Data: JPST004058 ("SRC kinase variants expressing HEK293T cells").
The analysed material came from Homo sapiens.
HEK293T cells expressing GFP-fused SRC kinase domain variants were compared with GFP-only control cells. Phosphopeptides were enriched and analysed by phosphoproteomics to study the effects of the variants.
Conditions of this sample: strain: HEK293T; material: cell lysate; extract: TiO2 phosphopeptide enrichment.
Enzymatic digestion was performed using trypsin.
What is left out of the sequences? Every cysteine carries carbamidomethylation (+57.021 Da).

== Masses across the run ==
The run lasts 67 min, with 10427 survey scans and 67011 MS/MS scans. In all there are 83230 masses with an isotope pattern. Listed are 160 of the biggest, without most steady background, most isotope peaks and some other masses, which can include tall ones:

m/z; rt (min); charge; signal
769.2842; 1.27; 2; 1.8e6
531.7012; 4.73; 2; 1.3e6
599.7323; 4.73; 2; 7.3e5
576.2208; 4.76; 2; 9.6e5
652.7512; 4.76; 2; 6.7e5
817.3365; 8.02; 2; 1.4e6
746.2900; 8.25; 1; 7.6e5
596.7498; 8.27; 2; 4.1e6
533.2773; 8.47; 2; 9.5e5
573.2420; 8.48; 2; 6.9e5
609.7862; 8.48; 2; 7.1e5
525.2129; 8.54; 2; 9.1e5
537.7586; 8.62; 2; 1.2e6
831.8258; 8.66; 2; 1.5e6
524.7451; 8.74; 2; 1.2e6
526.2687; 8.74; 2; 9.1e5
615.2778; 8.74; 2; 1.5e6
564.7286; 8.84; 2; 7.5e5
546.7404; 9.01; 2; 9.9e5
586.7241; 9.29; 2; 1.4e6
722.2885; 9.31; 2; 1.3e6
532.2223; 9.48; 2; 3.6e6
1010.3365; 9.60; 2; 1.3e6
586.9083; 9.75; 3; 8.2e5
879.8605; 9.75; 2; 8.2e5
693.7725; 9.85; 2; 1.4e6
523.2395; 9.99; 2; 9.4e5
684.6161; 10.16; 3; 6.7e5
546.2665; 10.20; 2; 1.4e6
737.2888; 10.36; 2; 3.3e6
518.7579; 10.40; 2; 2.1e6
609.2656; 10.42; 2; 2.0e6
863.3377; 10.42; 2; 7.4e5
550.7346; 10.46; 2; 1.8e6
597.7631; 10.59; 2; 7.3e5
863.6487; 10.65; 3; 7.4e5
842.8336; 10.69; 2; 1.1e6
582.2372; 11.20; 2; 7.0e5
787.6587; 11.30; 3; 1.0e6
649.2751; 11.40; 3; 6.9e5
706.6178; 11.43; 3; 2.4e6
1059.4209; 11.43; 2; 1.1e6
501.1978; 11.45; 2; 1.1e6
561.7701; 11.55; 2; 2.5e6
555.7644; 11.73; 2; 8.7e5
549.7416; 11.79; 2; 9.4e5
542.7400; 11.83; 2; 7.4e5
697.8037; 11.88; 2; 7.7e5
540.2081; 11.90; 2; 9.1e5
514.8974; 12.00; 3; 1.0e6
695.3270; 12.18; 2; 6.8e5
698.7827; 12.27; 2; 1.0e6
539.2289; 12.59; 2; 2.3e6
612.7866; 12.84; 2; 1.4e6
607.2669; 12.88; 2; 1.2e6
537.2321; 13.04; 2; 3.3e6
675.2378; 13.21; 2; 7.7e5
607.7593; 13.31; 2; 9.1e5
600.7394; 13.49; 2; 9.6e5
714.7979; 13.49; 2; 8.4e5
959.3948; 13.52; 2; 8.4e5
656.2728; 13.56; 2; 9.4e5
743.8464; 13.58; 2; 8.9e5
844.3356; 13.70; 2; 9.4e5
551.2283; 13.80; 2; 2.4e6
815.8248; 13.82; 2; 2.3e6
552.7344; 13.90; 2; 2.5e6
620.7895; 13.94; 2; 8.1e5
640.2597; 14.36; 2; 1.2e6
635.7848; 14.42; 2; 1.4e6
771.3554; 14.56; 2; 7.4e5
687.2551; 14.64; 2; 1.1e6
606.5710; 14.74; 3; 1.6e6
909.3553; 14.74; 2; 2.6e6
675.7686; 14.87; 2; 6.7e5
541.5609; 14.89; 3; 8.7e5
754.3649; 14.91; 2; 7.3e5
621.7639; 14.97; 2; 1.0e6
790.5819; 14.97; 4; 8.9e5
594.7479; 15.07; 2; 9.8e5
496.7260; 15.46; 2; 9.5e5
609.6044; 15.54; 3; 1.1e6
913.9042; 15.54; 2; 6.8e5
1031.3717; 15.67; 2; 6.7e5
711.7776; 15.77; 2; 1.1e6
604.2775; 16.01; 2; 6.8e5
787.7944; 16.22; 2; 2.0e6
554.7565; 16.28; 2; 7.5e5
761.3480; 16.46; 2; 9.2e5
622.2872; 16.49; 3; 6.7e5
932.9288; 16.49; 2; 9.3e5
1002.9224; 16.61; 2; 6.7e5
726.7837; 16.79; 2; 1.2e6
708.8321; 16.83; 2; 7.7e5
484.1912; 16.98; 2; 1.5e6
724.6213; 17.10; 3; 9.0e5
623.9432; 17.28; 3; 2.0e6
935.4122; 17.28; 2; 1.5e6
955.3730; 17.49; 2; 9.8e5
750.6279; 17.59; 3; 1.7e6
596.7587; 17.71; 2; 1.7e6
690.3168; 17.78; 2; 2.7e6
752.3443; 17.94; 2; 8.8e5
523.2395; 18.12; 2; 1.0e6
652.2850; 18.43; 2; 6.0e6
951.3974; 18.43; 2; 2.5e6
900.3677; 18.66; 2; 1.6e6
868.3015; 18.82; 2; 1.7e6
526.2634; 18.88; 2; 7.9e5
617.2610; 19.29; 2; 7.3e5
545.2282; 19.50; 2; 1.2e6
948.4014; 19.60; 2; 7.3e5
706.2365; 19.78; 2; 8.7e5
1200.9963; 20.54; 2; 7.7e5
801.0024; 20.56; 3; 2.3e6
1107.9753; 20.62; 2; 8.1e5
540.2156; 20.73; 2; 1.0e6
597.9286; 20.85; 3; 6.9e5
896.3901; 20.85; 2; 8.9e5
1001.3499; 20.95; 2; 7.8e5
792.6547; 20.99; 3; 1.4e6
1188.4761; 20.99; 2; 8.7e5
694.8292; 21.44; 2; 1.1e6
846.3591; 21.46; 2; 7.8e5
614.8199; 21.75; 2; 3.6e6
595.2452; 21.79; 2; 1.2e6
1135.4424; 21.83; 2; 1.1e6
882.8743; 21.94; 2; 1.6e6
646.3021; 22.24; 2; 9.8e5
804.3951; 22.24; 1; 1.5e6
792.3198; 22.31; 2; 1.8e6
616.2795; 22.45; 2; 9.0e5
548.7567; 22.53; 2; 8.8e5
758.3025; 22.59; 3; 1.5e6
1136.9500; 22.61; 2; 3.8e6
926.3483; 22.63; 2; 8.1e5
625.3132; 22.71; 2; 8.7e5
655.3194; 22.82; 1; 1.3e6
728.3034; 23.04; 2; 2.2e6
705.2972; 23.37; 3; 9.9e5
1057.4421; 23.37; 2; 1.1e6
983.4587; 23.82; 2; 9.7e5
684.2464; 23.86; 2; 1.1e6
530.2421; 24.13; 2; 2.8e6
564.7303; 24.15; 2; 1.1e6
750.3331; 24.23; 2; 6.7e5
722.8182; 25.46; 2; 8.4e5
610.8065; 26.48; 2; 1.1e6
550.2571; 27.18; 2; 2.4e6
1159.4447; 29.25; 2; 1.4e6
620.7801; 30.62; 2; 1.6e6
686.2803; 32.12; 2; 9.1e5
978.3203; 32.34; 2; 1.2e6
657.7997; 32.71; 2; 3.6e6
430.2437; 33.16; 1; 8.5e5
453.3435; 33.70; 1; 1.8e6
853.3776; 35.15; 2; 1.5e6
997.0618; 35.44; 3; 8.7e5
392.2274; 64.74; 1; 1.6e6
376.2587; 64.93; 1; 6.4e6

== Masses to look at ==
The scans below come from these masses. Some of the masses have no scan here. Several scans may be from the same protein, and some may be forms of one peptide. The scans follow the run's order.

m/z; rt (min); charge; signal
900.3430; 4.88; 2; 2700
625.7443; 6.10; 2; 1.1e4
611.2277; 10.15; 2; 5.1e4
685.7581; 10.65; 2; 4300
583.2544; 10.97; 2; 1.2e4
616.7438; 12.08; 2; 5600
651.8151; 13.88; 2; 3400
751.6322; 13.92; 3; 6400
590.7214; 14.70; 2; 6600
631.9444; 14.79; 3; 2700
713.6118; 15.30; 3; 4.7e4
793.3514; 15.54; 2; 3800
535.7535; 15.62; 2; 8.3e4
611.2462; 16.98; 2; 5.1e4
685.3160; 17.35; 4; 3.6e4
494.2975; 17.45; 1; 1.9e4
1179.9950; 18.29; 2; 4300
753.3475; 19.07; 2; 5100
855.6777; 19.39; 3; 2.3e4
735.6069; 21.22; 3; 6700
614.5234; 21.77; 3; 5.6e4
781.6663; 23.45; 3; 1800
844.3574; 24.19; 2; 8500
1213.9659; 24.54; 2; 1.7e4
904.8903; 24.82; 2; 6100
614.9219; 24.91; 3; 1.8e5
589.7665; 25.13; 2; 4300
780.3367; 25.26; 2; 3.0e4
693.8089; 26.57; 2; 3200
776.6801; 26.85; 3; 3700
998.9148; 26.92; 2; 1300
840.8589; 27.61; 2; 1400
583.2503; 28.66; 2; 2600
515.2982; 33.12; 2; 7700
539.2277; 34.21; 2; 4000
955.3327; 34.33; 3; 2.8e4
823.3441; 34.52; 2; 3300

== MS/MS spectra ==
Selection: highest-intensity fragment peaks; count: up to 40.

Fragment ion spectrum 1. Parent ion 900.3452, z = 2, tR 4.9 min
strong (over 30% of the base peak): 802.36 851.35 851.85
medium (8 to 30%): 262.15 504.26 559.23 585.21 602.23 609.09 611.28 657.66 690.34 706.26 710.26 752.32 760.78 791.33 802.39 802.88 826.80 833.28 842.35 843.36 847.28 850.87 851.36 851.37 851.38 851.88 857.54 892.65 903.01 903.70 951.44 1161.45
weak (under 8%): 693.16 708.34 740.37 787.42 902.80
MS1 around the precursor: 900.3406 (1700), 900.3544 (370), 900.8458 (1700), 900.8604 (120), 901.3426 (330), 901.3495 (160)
Sequences that fit:
  KDS[Phospho]S[Phospho]DRENPPHDSR [highly likely, 90%]
Peak identities: 851.35 [parent-98^2]; 262.15 [y(2)]; 690.34 [y(6)-18]; 611.28 [y(5)]; 951.44 [y(8)]; 708.34 [y(6)]; 693.16 [b(5)]

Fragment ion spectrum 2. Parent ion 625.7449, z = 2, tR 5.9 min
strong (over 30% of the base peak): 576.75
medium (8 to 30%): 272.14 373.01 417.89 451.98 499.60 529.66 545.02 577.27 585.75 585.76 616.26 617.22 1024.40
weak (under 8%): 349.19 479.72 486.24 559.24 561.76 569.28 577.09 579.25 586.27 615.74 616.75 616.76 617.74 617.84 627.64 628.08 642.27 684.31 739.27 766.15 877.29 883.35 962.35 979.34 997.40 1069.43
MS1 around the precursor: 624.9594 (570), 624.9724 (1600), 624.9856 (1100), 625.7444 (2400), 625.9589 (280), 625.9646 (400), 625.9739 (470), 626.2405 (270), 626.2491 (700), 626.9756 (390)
Sequences that fit:
  RDSQDGS[Phospho]SYR [less likely, 20%]
  RDSQDGSSY[Phospho]R [less likely, 15%]
  RDS[Phospho]QDGSSYR [less likely, 15%]
  RDSQDGSS[Phospho]YR [less likely, 5%]
  none of these [about even, 45%]
The doubt is over which residue is modified.
Peak identities (best match): 576.75 [parent-98^2]; 272.14 [b(2)]; 617.22 [parent-17^2]; 616.75 [parent-18^2]; 979.34 [y(8)]

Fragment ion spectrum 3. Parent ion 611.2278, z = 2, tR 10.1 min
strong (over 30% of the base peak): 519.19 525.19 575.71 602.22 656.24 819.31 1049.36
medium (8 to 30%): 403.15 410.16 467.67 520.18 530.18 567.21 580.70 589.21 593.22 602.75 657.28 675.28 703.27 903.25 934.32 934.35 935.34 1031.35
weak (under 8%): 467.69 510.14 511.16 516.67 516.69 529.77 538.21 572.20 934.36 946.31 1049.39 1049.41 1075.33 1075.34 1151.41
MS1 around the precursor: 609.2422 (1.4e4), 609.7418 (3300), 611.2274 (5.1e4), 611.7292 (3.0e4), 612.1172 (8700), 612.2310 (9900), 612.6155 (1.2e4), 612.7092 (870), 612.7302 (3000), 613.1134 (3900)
Sequences that fit:
  ATDDYHY[Phospho]EK [almost certain, 99%]
Peak identities: 575.71 [y(8)^2]; 656.24 [y(4)]; 525.19 [y(7)^2]; 602.22 [parent-18^2]; 1049.36 [y(7)]; 819.31 [y(5)]; 519.19 [y(3)]; 403.15 [b(4)]; 467.67 [y(6)^2]; 703.27 [b(6)]; 675.28 [a(6)]; 935.34 [y(6) 13C]; 934.35 [y(6)]; 1031.35 [y(7)-18]; 410.16 [y(5)^2]; 946.31 [b(7)]; 1075.34 [b(8)]; 516.67 [y(7)-17^2]; 510.14 [int(HY[Phospho]E)]

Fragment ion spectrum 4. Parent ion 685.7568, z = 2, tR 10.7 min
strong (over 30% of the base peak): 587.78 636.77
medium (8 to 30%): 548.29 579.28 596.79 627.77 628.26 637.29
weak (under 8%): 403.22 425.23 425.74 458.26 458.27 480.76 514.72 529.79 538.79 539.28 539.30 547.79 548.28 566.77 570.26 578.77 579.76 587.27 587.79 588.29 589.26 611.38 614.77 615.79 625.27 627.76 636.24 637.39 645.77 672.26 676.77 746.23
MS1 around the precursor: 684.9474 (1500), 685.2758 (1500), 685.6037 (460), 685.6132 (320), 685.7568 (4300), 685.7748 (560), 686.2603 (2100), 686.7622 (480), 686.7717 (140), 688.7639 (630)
Sequences that fit:
  GRSYDS[Phospho]SM[Oxidation]ESR [less likely, 20%]
  GRSY[Phospho]DSSM[Oxidation]ESR [less likely, 20%]
  GRS[Phospho]YDSSM[Oxidation]ESR [less likely, 5%]
  GRSYDSS[Phospho]M[Oxidation]ESR [less likely, 5%]
  none of these [about even, 50%]
The doubt is over which residue is modified.
Peak identities (best match): 636.77 [parent-98^2]; 625.27 [y(5)]

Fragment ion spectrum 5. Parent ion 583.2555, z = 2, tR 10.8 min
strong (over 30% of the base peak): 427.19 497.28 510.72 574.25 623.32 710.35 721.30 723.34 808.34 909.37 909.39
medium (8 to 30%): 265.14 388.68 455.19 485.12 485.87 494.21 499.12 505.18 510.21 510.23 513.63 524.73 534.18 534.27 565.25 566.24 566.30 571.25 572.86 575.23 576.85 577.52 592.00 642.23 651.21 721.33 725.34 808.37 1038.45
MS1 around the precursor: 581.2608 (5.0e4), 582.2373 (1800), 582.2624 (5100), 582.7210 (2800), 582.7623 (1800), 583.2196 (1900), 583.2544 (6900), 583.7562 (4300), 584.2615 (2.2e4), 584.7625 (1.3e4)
Sequences that fit:
  GAGATSGS[Phospho]PPAGR [highly likely, 90%]
Peak identities: 710.35 [y(8)-98]; 497.28 [y(5)]; 427.19 [b(6)-18]; 623.32 [y(7)-98]; 909.37 [y(9)]; 566.30 [y(6)-98]; 455.19 [y(9)^2]; 510.21 [y(11)-18^2]

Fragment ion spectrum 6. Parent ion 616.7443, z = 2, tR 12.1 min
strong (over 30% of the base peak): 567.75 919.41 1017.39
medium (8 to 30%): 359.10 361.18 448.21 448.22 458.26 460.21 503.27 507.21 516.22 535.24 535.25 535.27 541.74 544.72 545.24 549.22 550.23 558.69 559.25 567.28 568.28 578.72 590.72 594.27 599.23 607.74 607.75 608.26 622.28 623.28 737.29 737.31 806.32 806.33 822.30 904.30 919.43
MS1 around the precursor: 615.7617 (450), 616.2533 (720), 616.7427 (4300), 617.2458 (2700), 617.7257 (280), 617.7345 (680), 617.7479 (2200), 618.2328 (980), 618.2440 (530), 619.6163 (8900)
Sequences that fit:
  SQLS[Phospho]DSSSADR [almost certain, 99%]
Peak identities: 919.41 [y(9)-98]; 567.75 [parent-98^2]; 1017.39 [y(9)]; 904.30 [y(8)]; 361.18 [y(3)]; 737.31 [y(7)]; 535.25 [y(5)]; 607.74 [parent-18^2]; 622.28 [y(6)]; 460.21 [y(9)-98^2]; 806.33 [y(8)-98]; 448.21 [y(4)]

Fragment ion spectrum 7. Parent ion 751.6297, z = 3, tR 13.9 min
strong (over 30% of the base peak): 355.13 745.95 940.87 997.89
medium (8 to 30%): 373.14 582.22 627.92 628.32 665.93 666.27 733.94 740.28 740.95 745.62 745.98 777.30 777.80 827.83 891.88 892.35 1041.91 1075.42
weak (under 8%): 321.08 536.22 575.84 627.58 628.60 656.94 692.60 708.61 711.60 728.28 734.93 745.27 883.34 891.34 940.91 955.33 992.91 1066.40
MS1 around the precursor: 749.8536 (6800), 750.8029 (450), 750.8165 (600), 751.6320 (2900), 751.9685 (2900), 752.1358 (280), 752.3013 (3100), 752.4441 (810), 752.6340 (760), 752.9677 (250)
Sequences that fit:
  NGSNPETTTSGGCHS[Phospho]PEDTPK [about even, 60%]
  NGSNPETTTSGGCHSPEDT[Phospho]PK [less likely, 25%]
  none of these [less likely, 15%]
The doubt is over which residue is modified.
Peak identities (best match): 940.87 [y(17)^2]; 745.95 [parent-17^3]; 355.13 [b(4)-18]; 997.89 [y(18)^2]; 745.62 [parent-18^3]; 827.83 [y(15)^2]; 777.80 [y(14)^2 13C]; 891.88 [y(17)-98^2]; 777.30 [y(14)^2]; 373.14 [b(4)]; 892.35 [y(16)^2]; 582.22 [b(6)-17]; 883.34 [y(16)-18^2]

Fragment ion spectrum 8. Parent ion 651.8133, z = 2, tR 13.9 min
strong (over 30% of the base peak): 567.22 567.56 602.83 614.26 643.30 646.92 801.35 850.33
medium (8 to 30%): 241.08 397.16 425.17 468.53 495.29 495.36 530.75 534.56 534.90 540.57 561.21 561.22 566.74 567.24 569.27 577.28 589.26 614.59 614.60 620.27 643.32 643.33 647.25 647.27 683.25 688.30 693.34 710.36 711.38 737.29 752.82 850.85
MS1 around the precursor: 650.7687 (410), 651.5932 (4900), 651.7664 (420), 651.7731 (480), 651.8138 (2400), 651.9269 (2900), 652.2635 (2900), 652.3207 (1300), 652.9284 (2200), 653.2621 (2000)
Sequences that fit:
  QLDRQS[Phospho]PGPPK [about even, 60%]
  none of these [about even, 40%]
Peak identities: 643.30 [parent-17^2]; 602.83 [parent-98^2]; 495.29 [y(5)]; 710.36 [b(6)-98]

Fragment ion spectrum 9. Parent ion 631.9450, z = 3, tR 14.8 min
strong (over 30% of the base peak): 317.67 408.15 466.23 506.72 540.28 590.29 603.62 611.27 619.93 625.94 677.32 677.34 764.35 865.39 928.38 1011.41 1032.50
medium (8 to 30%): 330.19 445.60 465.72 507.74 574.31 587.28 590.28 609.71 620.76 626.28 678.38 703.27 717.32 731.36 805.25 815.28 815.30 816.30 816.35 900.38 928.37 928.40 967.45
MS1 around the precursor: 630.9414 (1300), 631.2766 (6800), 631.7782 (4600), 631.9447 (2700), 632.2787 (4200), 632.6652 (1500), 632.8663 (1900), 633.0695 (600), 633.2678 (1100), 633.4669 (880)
Sequences that fit:
  RTTSS[Phospho]SDLTTSSSSSGPR [less likely, 25%]
  RTTS[Phospho]SSDLTTSSSSSGPR [less likely, 25%]
  RTTSSS[Phospho]DLTTSSSSSGPR [less likely, 15%]
  RTT[Phospho]SSSDLTTSSSSSGPR [less likely, 10%]
  none of these [less likely, 25%]
The doubt is over which residue is modified.
Peak identities (best match): 677.32 [y(7)]; 764.35 [y(8)]; 625.94 [parent-18^3]; 590.29 [y(6)]; 928.38 [b(8)]; 408.15 [b(7)^2]; 466.23 [b(9)-98^2]; 1011.41 [b(9)-18]; 1032.50 [b(10)-98]; 865.39 [y(9)]; 540.28 [y(11)^2]; 626.28 [parent-17^3]; 900.38 [a(8)]; 717.32 [b(7)-98]; 815.30 [b(7)]

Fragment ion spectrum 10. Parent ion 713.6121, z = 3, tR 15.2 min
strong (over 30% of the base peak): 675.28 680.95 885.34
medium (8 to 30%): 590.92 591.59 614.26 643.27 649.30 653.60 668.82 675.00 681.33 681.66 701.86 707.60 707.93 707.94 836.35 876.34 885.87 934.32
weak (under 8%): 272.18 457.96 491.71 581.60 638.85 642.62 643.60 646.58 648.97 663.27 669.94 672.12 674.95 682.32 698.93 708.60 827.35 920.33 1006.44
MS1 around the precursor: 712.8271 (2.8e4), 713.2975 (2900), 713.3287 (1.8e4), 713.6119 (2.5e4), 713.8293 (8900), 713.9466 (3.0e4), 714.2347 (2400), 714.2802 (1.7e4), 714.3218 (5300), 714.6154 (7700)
Sequences that fit:
  NSS[Phospho]PEDRYEEQERS[Phospho]PR [about even, 40%]
  NSS[Phospho]PEDRY[Phospho]EEQERSPR [less likely, 10%]
  NS[Phospho]SPEDRYEEQERS[Phospho]PR [less likely, 10%]
  none of these [about even, 40%]
The doubt is over which residue is modified.
Peak identities (best match): 680.95 [parent-98^3]; 885.34 [b(14)-98^2]; 707.94 [parent-17^3]; 885.87 [y(13)^2]; 934.32 [b(14)^2]; 590.92 [y(13)^3]; 707.60 [parent-18^3]; 646.58 [y(14)^3]

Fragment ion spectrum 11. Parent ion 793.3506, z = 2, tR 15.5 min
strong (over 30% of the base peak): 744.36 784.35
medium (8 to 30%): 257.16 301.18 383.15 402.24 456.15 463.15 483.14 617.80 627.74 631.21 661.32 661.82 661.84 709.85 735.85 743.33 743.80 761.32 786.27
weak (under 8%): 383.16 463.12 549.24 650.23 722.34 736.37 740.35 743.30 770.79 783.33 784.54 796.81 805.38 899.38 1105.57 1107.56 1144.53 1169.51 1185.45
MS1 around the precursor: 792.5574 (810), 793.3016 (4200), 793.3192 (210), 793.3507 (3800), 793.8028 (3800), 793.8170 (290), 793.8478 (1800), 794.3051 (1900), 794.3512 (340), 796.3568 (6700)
Sequences that fit:
  S[Phospho]PSEPAHPEATTPGK [almost certain, 99%]
Peak identities: 744.36 [parent-98^2]; 784.35 [parent-18^2]; 786.27 [b(7)]; 402.24 [y(4)]; 709.85 [y(14)^2]; 617.80 [y(12)^2]; 661.32 [y(13)^2]; 631.21 [b(6)-18]; 301.18 [y(3)]; 1105.57 [y(11)]; 383.16 [b(4)-98]; 463.12 [b(4)-18]

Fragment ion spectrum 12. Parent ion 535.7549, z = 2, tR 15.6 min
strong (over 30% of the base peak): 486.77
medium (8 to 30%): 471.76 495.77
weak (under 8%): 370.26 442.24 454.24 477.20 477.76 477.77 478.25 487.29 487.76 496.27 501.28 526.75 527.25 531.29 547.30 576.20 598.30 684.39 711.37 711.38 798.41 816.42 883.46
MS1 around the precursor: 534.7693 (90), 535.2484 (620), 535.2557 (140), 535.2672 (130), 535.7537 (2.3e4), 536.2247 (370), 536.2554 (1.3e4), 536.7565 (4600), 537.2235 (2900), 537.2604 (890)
Sequences that fit:
  RLGDSS[Phospho]LSR [about even, 45%]
  RLGDS[Phospho]SLSR [about even, 45%]
  RLGDSSLS[Phospho]R [less likely, 5%]
The doubt is over which residue is modified.
Peak identities (best match): 486.77 [parent-98^2]; 442.24 [b(4)]; 598.30 [b(6)-98]; 531.29 [y(5)-98]; 527.25 [parent-17^2]; 526.75 [parent-18^2]; 798.41 [b(8)-98]; 711.38 [b(7)-98]; 816.42 [y(8)-98]

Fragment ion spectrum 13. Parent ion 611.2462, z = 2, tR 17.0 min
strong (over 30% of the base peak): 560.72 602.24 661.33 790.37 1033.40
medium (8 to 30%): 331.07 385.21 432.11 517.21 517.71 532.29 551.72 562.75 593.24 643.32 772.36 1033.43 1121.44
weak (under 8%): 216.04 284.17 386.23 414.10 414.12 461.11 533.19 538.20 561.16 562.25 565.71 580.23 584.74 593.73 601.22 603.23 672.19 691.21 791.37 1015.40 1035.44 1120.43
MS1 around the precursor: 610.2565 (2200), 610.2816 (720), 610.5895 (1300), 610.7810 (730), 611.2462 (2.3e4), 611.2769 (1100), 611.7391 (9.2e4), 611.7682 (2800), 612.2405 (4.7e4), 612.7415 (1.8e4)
Sequences that fit:
  TSY[Phospho]EEFTHK [almost certain, 99%]
Peak identities: 560.72 [y(8)^2]; 602.24 [parent-18^2]; 661.33 [y(5)]; 1033.40 [y(7)]; 790.37 [y(6)]; 532.29 [y(4)]; 551.72 [y(8)-18^2]; 517.71 [y(7)^2 13C]; 517.21 [y(7)^2]; 432.11 [b(3)]; 772.36 [y(6)-18]; 643.32 [y(5)-18]; 385.21 [y(3)]; 331.07 [int(SY[Phospho])]; 1015.40 [y(7)-18]; 561.16 [b(4)]; 1120.43 [y(8)]; 538.20 [b(8)^2]; 284.17 [y(2)]; 562.25 [parent-98^2]; 414.10 [b(3)-18]; 672.19 [b(5)-18]

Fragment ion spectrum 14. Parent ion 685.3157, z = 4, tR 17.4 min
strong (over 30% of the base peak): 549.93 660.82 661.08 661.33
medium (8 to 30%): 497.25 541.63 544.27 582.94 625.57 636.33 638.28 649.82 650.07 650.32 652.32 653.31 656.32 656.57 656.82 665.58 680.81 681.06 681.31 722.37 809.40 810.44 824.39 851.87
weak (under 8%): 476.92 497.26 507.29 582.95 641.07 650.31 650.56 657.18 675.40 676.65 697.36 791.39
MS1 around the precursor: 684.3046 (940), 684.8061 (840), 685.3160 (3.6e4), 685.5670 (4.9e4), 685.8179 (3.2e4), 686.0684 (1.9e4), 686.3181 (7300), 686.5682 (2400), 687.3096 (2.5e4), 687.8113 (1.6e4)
Sequences that fit:
  ERPVQSLKTS[Phospho]RDTS[Phospho]PSSGSAVSSSK [about even, 40%]
  ERPVQSLKT[Phospho]SRDTS[Phospho]PSSGSAVSSSK [less likely, 15%]
  ERPVQSLKTSRDT[Phospho]S[Phospho]PSSGSAVSSSK [less likely, 15%]
  ERPVQSLKT[Phospho]S[Phospho]RDTSPSSGSAVSSSK [less likely, 5%]
  none of these [less likely, 25%]
The doubt is over which residue is modified.
Peak identities (best match): 661.33 [parent-98^4 13C2]; 660.82 [parent-98^4]; 661.08 [parent-98^4 13C]; 681.31 [parent-17^4 13C]; 681.06 [parent-17^4]; 680.81 [parent-18^4]; 722.37 [y(8)]; 824.39 [b(14)-98^2]; 851.87 [y(17)-98^2]; 809.40 [y(9)]; 497.25 [y(11)^2]; 810.44 [b(7)]; 791.39 [y(9)-18]; 697.36 [b(6)]

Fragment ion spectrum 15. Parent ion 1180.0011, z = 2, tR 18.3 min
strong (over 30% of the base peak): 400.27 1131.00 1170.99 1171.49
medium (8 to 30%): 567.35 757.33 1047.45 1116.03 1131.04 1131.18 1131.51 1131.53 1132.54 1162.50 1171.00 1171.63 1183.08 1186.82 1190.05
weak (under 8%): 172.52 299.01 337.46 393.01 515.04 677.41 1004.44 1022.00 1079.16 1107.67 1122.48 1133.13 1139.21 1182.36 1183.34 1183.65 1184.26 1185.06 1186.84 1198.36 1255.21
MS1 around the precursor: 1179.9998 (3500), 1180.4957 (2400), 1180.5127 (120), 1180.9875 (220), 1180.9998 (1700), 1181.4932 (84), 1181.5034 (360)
Sequences that fit:
  EVMESAVGNSSGSGQNEES[Phospho]PRK [about even, 55%]
  none of these [about even, 45%]
Peak identities: 1171.49 [parent-17^2]; 1170.99 [parent-18^2]; 1131.00 [parent-98^2]; 400.27 [y(3)]; 1004.44 [b(10)]

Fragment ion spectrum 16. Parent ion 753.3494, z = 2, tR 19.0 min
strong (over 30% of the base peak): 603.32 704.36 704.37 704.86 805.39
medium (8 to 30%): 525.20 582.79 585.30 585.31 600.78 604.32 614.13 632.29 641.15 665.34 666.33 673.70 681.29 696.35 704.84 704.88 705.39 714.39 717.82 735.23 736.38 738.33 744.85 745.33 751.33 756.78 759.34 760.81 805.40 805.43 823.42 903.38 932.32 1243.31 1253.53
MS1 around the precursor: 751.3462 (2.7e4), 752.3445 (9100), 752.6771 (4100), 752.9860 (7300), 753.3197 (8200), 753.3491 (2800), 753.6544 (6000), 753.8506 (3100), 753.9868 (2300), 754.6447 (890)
Sequences that fit:
  RPPQADAS[Phospho]PPYAR [highly likely, 90%]
Peak identities: 603.32 [y(5)]; 805.39 [b(8)-98]; 704.36 [parent-98^2]; 665.34 [b(6)]; 903.38 [b(8)]; 736.38 [b(7)]

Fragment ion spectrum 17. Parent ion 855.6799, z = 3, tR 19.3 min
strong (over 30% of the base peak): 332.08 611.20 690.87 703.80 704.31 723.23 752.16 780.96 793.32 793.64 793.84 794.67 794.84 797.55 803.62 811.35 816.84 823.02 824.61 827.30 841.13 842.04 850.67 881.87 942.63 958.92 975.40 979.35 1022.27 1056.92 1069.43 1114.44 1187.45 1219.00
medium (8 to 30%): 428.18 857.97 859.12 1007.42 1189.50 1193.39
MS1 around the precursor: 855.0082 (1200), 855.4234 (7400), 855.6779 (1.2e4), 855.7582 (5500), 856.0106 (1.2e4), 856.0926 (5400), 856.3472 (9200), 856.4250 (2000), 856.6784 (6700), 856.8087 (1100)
Sequences that fit:
  MGPSGGEGMEPERRDSQDGSSY[Phospho]R [about even, 50%]
  none of these [about even, 50%]
Peak identities: 703.80 [y(11)^2]; 823.02 [parent-98^3]; 1187.45 [b(22)-17^2]; 975.40 [y(16)^2]; 793.84 [b(15)^2]; 816.84 [y(13)^2]; 979.35 [y(8)]; 428.18 [int(PSGGE)]

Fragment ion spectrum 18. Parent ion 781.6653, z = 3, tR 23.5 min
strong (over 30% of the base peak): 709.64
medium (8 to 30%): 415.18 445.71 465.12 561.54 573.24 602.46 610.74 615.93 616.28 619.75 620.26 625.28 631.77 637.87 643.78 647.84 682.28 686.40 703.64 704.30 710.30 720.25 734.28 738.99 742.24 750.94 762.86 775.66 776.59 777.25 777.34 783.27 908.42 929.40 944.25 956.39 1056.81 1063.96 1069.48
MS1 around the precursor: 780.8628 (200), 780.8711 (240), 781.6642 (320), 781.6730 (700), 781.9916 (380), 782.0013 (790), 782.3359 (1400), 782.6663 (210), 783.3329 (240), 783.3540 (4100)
Sequences that fit:
  ESPTASKPCFPENESSPSS[Phospho]PK [about even, 40%]
  ESPTASKPCFPENESS[Phospho]PSSPK [less likely, 35%]
  ESPTASKPCFPENESSPS[Phospho]SPK [less likely, 10%]
  none of these [less likely, 15%]
The doubt is over which residue is modified.
Peak identities (best match): 709.64 [y(19)^3]; 775.66 [parent-18^3]; 1063.96 [y(19)^2]; 682.28 [y(6)]; 929.40 [y(16)^2]; 619.75 [y(11)^2]; 956.39 [y(17)-17^2]; 610.74 [y(11)-18^2]; 415.18 [b(4)]

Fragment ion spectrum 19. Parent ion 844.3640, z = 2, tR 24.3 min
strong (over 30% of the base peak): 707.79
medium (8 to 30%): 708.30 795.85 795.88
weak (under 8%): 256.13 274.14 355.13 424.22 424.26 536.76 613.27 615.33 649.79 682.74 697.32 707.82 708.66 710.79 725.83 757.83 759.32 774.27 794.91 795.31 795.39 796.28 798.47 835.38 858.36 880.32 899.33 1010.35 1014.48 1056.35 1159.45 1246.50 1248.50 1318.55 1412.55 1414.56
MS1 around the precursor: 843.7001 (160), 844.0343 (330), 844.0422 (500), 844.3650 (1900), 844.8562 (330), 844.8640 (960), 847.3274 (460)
Sequences that fit:
  SSVPASDDAY[Phospho]PEIEK [almost certain, 99%]
Peak identities: 707.79 [y(12)^2]; 256.13 [b(3)-18]; 615.33 [y(5)]; 858.36 [y(6)]; 274.14 [b(3)]; 1159.45 [y(9)]; 424.22 [b(5)-18]; 1414.56 [y(12)]; 759.32 [b(8)]; 1412.55 [b(13)]; 1246.50 [y(10)]

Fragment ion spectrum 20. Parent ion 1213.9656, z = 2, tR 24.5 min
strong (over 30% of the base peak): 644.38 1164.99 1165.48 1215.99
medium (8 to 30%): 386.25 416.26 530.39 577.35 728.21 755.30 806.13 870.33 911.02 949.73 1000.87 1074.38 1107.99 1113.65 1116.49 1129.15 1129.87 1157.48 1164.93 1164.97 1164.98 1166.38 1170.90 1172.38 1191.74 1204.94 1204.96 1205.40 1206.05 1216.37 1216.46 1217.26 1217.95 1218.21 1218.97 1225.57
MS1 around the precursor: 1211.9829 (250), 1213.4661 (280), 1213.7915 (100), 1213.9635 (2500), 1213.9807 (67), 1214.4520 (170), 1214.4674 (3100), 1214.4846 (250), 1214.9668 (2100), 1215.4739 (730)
Sequences that fit:
  RKTSS[Phospho]DDES[Phospho]EEDEDDLLQR [about even, 40%]
  RKTS[Phospho]SDDES[Phospho]EEDEDDLLQR [less likely, 35%]
  RKT[Phospho]SSDDES[Phospho]EEDEDDLLQR [less likely, 10%]
The doubt is over which residue is modified.
Peak identities (best match): 644.38 [y(5)]; 1164.98 [parent-98^2]; 386.25 [b(3)]; 870.33 [b(7)]; 755.30 [b(6)]; 416.26 [y(3)]; 1166.38 [b(9)]; 1204.96 [parent-18^2]

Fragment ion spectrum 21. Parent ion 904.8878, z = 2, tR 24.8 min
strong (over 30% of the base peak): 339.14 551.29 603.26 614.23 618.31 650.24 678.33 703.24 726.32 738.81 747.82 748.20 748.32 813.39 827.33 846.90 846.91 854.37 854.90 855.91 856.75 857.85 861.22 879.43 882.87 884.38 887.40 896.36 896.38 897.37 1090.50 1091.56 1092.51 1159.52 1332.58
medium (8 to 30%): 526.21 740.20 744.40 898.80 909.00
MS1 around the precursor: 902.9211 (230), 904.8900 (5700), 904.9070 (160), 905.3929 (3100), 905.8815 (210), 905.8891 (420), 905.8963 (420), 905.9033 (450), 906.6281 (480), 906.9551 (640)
Sequences that fit:
  NSLPAS[Phospho]PAHQLSSS[Phospho]PR [about even, 45%]
  NSLPAS[Phospho]PAHQLSS[Phospho]SPR [less likely, 15%]
  NS[Phospho]LPASPAHQLSSS[Phospho]PR [less likely, 10%]
  NSLPAS[Phospho]PAHQLS[Phospho]SSPR [less likely, 10%]
  none of these [less likely, 20%]
The doubt is over which residue is modified.
Peak identities (best match): 748.32 [y(13)^2 13C]; 855.91 [parent-98^2]; 896.38 [parent-17^2]; 650.24 [b(6)]; 747.82 [y(13)^2]; 738.81 [y(13)-18^2]; 1159.52 [y(10)]; 726.32 [y(6)]; 854.37 [y(7)]; 526.21 [y(4)]

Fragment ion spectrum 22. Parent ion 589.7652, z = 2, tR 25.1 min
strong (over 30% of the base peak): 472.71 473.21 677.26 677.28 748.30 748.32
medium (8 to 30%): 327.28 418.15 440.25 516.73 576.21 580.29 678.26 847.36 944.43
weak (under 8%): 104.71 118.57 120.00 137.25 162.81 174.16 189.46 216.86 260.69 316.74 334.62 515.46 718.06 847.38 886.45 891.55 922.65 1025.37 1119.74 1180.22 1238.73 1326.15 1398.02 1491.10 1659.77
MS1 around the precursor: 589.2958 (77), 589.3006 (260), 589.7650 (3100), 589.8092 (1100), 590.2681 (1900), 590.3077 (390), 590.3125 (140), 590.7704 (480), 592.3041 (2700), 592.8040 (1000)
Sequences that fit:
  FSPVATASY[Phospho]R [almost certain, 99%]
Peak identities: 677.26 [y(5)]; 748.30 [y(6)]; 472.71 [y(8)^2]; 576.21 [y(4)]; 944.43 [y(8)]; 418.15 [y(2)]; 847.36 [y(7)]

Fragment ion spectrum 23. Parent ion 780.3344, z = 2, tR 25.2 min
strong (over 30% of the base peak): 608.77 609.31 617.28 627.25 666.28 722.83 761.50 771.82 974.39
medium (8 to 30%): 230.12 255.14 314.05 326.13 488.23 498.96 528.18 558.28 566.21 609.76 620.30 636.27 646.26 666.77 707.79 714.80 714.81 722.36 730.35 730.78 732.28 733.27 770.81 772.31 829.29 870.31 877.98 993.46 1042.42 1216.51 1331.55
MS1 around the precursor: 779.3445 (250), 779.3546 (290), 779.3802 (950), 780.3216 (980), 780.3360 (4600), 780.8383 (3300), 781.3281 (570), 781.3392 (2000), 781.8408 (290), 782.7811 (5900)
Sequences that fit:
  DLDELSRY[Phospho]PEDK [highly likely, 85%]
  none of these [less likely, 15%]
Peak identities: 608.77 [y(9)^2]; 771.82 [parent-17^2]; 722.83 [y(11)^2]; 974.39 [y(7)]; 666.28 [y(10)^2]; 488.23 [y(4)]; 326.13 [b(3)-18]; 1216.51 [y(9)]; 1331.55 [y(10)]

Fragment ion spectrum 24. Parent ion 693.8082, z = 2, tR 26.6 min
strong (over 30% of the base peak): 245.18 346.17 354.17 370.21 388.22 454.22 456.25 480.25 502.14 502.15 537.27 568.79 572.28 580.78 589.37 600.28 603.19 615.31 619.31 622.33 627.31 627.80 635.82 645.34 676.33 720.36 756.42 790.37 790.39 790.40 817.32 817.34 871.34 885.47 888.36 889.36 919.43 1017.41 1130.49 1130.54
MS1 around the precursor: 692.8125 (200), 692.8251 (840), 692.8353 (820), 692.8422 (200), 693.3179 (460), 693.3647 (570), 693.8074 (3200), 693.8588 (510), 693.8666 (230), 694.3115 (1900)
Sequences that fit:
  AGQLEATLTS[Phospho]CR [more likely than not, 75%]
  AGQLEATLT[Phospho]SCR [less likely, 20%]
The doubt is over which residue is modified.
Peak identities (best match): 888.36 [y(7)]; 817.32 [y(6)]; 871.34 [y(7)-17]; 603.19 [y(4)]; 1130.49 [y(9)]; 1017.41 [y(8)]; 885.47 [b(9)]; 370.21 [b(4)]; 919.43 [y(8)-98]; 502.15 [y(3)]; 580.78 [y(10)-98^2]; 790.39 [y(7)-98]

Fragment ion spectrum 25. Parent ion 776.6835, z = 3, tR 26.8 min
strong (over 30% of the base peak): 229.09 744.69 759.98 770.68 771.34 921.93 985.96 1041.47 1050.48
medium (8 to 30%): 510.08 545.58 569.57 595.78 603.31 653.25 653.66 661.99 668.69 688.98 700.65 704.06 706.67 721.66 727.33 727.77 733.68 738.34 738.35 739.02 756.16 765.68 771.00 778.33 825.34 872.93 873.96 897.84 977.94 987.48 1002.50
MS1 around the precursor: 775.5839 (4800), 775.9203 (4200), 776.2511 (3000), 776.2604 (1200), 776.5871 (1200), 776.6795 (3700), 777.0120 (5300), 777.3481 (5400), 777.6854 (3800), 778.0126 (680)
Sequences that fit:
  NNEESPTATVAEQGEDITS[Phospho]KK [less likely, 25%]
  NNEES[Phospho]PTATVAEQGEDITSKK [less likely, 15%]
  NNEESPTATVAEQGEDIT[Phospho]SKK [less likely, 10%]
  none of these [about even, 50%]
The doubt is over which residue is modified.
Peak identities (best match): 985.96 [y(18)^2]; 1050.48 [y(19)^2]; 1041.47 [y(19)-18^2]; 229.09 [b(2)]; 770.68 [parent-18^3]; 771.00 [parent-17^3]; 825.34 [b(8)-18]; 700.65 [y(19)^3]; 653.25 [b(6)-18]

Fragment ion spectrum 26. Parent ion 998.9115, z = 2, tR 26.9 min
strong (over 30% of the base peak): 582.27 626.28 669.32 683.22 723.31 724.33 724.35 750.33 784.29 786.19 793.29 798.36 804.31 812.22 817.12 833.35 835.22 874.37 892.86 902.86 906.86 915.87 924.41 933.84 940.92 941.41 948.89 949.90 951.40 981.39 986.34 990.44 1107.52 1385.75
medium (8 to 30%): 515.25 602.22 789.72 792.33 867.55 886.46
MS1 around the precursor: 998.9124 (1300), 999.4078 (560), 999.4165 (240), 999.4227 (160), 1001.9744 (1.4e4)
Sequences that fit:
  QSHAASAAPQASS[Phospho]PPDYTM [more likely than not, 65%]
  none of these [less likely, 35%]
Peak identities: 582.27 [b(6)]; 1107.52 [b(12)]; 723.31 [y(6)]; 915.87 [b(18)-17^2]; 724.33 [b(8)]; 792.33 [b(16)^2]

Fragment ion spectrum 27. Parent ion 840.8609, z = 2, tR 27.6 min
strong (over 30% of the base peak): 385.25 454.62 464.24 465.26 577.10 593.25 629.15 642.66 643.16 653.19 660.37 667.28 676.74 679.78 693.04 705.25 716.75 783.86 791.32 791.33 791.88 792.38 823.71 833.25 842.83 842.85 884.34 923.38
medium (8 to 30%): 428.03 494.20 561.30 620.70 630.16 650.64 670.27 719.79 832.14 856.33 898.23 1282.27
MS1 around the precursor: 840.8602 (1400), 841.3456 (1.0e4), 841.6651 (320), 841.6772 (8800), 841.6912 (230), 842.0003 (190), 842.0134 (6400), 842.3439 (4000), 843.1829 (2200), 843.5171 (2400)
Sequences that fit:
  [Gln->pyro-Glu]-QIVGT[Phospho]PVNSEDSDTR [more likely than not, 80%]
  [Gln->pyro-Glu]-QIVGTPVNS[Phospho]EDSDTR [less likely, 10%]
The doubt is over which residue is modified.
Peak identities (best match): 792.38 [parent-98^2 13C]; 791.88 [parent-98^2]; 923.38 [y(8)]; 660.37 [b(7)-98]; 791.32 [y(7)-18]; 464.24 [b(5)-98]; 593.25 [y(5)]; 670.27 [y(12)-18^2]; 561.30 [b(6)-98]; 719.79 [y(13)-18^2]

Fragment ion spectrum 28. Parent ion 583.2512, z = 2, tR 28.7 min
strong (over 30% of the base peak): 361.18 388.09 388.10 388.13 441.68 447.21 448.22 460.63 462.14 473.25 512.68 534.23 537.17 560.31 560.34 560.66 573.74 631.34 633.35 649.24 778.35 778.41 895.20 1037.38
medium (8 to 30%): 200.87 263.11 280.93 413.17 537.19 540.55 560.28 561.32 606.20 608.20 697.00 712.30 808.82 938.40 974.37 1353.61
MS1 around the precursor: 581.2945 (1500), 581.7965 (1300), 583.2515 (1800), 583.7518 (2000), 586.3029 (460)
Sequences that fit:
  SGY[Phospho]FALGNEK [more likely than not, 80%]
  S[Phospho]GYFALGNEK [less likely, 5%]
The doubt is over which residue is modified.
Peak identities (best match): 560.31 [y(5)]; 778.41 [y(7)]; 388.10 [b(3)]; 462.14 [int(Y[Phospho]FA)]; 447.21 [y(4)]; 631.34 [y(6)]; 606.20 [b(5)]

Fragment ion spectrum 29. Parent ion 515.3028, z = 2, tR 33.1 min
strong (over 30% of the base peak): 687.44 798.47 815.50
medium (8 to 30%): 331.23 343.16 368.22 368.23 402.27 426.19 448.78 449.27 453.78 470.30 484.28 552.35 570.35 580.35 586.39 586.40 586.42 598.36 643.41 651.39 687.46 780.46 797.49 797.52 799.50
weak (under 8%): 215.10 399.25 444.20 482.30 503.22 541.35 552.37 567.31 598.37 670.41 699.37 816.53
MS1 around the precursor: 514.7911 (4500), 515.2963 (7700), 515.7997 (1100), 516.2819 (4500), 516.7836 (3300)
Sequences that fit:
  DVQTALALAK [almost certain, 99%]
Peak identities: 687.44 [y(7)]; 815.50 [y(8)]; 798.47 [y(8)-17]; 586.39 [y(6)]; 343.16 [b(3)]; 797.49 [y(8)-18]; 331.23 [y(3)]; 402.27 [y(4)]; 448.78 [y(9)-18^2]; 426.19 [b(4)-18]; 449.27 [y(9)-17^2]; 399.25 [y(8)-18^2]; 444.20 [b(4)]; 670.41 [y(7)-17]; 699.37 [b(7)]

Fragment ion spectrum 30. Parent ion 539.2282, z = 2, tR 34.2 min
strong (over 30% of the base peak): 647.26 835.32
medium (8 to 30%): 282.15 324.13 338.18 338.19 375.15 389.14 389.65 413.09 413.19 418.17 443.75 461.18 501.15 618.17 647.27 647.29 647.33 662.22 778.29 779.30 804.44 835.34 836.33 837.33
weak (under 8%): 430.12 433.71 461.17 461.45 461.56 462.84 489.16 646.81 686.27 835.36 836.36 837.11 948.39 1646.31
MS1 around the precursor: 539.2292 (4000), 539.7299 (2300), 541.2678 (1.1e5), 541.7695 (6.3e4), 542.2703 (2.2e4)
Sequences that fit:
  EIGMWY[Phospho]AK [almost certain, 99%]
Peak identities: 835.32 [y(6)]; 647.26 [y(4)]; 461.18 [y(3)]; 324.13 [y(4)^2]; 618.17 [int(GMWY[Phospho])]; 389.65 [y(5)^2]; 778.29 [y(5)]; 501.15 [int(WY[Phospho]A)]; 413.19 [b(4)-18]; 282.15 [b(3)-18]; 375.15 [int(GMW)]; 430.12 [int(WY[Phospho])]; 948.39 [y(7)]

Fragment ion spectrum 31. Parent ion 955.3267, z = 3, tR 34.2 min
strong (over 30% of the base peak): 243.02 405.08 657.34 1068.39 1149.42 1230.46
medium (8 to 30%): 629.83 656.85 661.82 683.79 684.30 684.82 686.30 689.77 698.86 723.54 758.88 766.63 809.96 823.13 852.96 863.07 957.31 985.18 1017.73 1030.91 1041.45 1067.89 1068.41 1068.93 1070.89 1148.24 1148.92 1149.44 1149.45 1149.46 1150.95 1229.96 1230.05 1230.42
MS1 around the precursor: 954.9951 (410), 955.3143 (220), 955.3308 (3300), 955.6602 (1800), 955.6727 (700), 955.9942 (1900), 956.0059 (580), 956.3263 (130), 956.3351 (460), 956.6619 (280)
Sequences that fit: unknown

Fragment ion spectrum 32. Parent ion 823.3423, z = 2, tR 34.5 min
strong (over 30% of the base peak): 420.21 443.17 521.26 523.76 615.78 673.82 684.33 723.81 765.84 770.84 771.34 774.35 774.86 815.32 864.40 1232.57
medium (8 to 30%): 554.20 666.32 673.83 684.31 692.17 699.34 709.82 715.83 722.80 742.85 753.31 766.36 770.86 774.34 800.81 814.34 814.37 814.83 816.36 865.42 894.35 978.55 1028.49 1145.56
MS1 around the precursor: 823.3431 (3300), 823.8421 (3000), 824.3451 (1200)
Sequences that fit:
  SNNWS[Phospho]LEDVTASDK [highly likely, 90%]
Peak identities: 521.26 [y(5)]; 864.40 [y(8)]; 774.86 [parent-98^2 13C]; 774.35 [parent-98^2]; 673.82 [y(12)-98^2]; 815.32 [parent-17^2 13C]; 1232.57 [y(11)-98]; 420.21 [y(4)]; 523.76 [y(10)-98^2]; 814.83 [parent-17^2]; 684.31 [b(6)-98]; 814.34 [parent-18^2]; 722.80 [y(12)^2]

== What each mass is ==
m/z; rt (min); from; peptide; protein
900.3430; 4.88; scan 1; KDS[Phospho]S[Phospho]DRENPPHDSR; JADE3
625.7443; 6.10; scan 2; RDSQDGS[Phospho]SYR (only a guess); LASP1, if the peptide is right
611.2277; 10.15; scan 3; ATDDYHY[Phospho]EK; C9orf78
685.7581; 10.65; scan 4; GRSYDS[Phospho]SM[Oxidation]ESR (only a guess); CWC22, if the peptide is right
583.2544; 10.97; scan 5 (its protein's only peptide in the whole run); GAGATSGS[Phospho]PPAGR; MGMT (rests on one peptide)
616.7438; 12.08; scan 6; SQLS[Phospho]DSSSADR; LCOR
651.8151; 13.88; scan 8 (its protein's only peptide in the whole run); QLDRQS[Phospho]PGPPK (uncertain); TMEM132A, if the peptide is right (rests on one peptide)
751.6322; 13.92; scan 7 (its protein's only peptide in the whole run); NGSNPETTTSGGCHS[Phospho]PEDTPK (site uncertain); GOLGA2 (rests on one peptide)
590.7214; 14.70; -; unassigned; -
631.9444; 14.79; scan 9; RTTSS[Phospho]SDLTTSSSSSGPR (only a guess); DCAF10, if the peptide is right
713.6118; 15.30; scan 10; NSS[Phospho]PEDRYEEQERS[Phospho]PR (only a guess); CWC22, if the peptide is right
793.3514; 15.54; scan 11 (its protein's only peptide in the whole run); S[Phospho]PSEPAHPEATTPGK; MPND (rests on one peptide)
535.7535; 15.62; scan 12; RLGDSS[Phospho]LSR (site uncertain); EIF3A
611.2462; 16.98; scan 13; TSY[Phospho]EEFTHK; PRPF8
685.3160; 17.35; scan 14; ERPVQSLKTS[Phospho]RDTS[Phospho]PSSGSAVSSSK (only a guess); PPHLN1, if the peptide is right
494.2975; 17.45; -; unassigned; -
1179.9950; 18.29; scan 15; EVMESAVGNSSGSGQNEES[Phospho]PRK (uncertain); FBXO28, if the peptide is right
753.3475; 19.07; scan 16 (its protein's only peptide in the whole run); RPPQADAS[Phospho]PPYAR; ZNF219 (rests on one peptide)
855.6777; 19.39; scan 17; MGPSGGEGMEPERRDSQDGSSY[Phospho]R (uncertain); LASP1, if the peptide is right
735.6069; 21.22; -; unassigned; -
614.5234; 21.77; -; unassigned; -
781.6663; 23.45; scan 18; ESPTASKPCFPENESSPSS[Phospho]PK (site uncertain); ARHGAP12
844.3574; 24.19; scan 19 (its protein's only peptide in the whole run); SSVPASDDAY[Phospho]PEIEK; PTTG1 (or a close relative) (rests on one peptide)
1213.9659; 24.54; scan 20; RKTSS[Phospho]DDES[Phospho]EEDEDDLLQR (site uncertain); UTP18
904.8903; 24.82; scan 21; NSLPAS[Phospho]PAHQLSSS[Phospho]PR (site uncertain); DOT1L
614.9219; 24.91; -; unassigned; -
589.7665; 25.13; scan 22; FSPVATASY[Phospho]R; POLR1C
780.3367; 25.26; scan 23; DLDELSRY[Phospho]PEDK; MATR3
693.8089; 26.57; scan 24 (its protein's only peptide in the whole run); AGQLEATLTS[Phospho]CR (site uncertain); HOOK2 (rests on one peptide)
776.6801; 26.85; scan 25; NNEESPTATVAEQGEDITS[Phospho]KK (only a guess); FKBP5, if the peptide is right
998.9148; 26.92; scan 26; QSHAASAAPQASS[Phospho]PPDYTM (uncertain); FUBP3, if the peptide is right
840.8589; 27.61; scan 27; [Gln->pyro-Glu]-QIVGT[Phospho]PVNSEDSDTR (site uncertain); DNTTIP2
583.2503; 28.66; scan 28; SGY[Phospho]FALGNEK (site uncertain); UTP18
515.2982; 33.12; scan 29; DVQTALALAK; HSD17B10
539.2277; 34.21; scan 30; EIGMWY[Phospho]AK; DHX36
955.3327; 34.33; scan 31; unassigned; -
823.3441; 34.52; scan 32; SNNWS[Phospho]LEDVTASDK; MELK

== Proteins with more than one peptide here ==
- Scans 20 and 28: 2 peptides of U3 small nucleolar RNA-associated protein 18 homolog (UTP18, Q9Y5J1). These scans cover residues 202-220 and 533-542 of its 556 residues.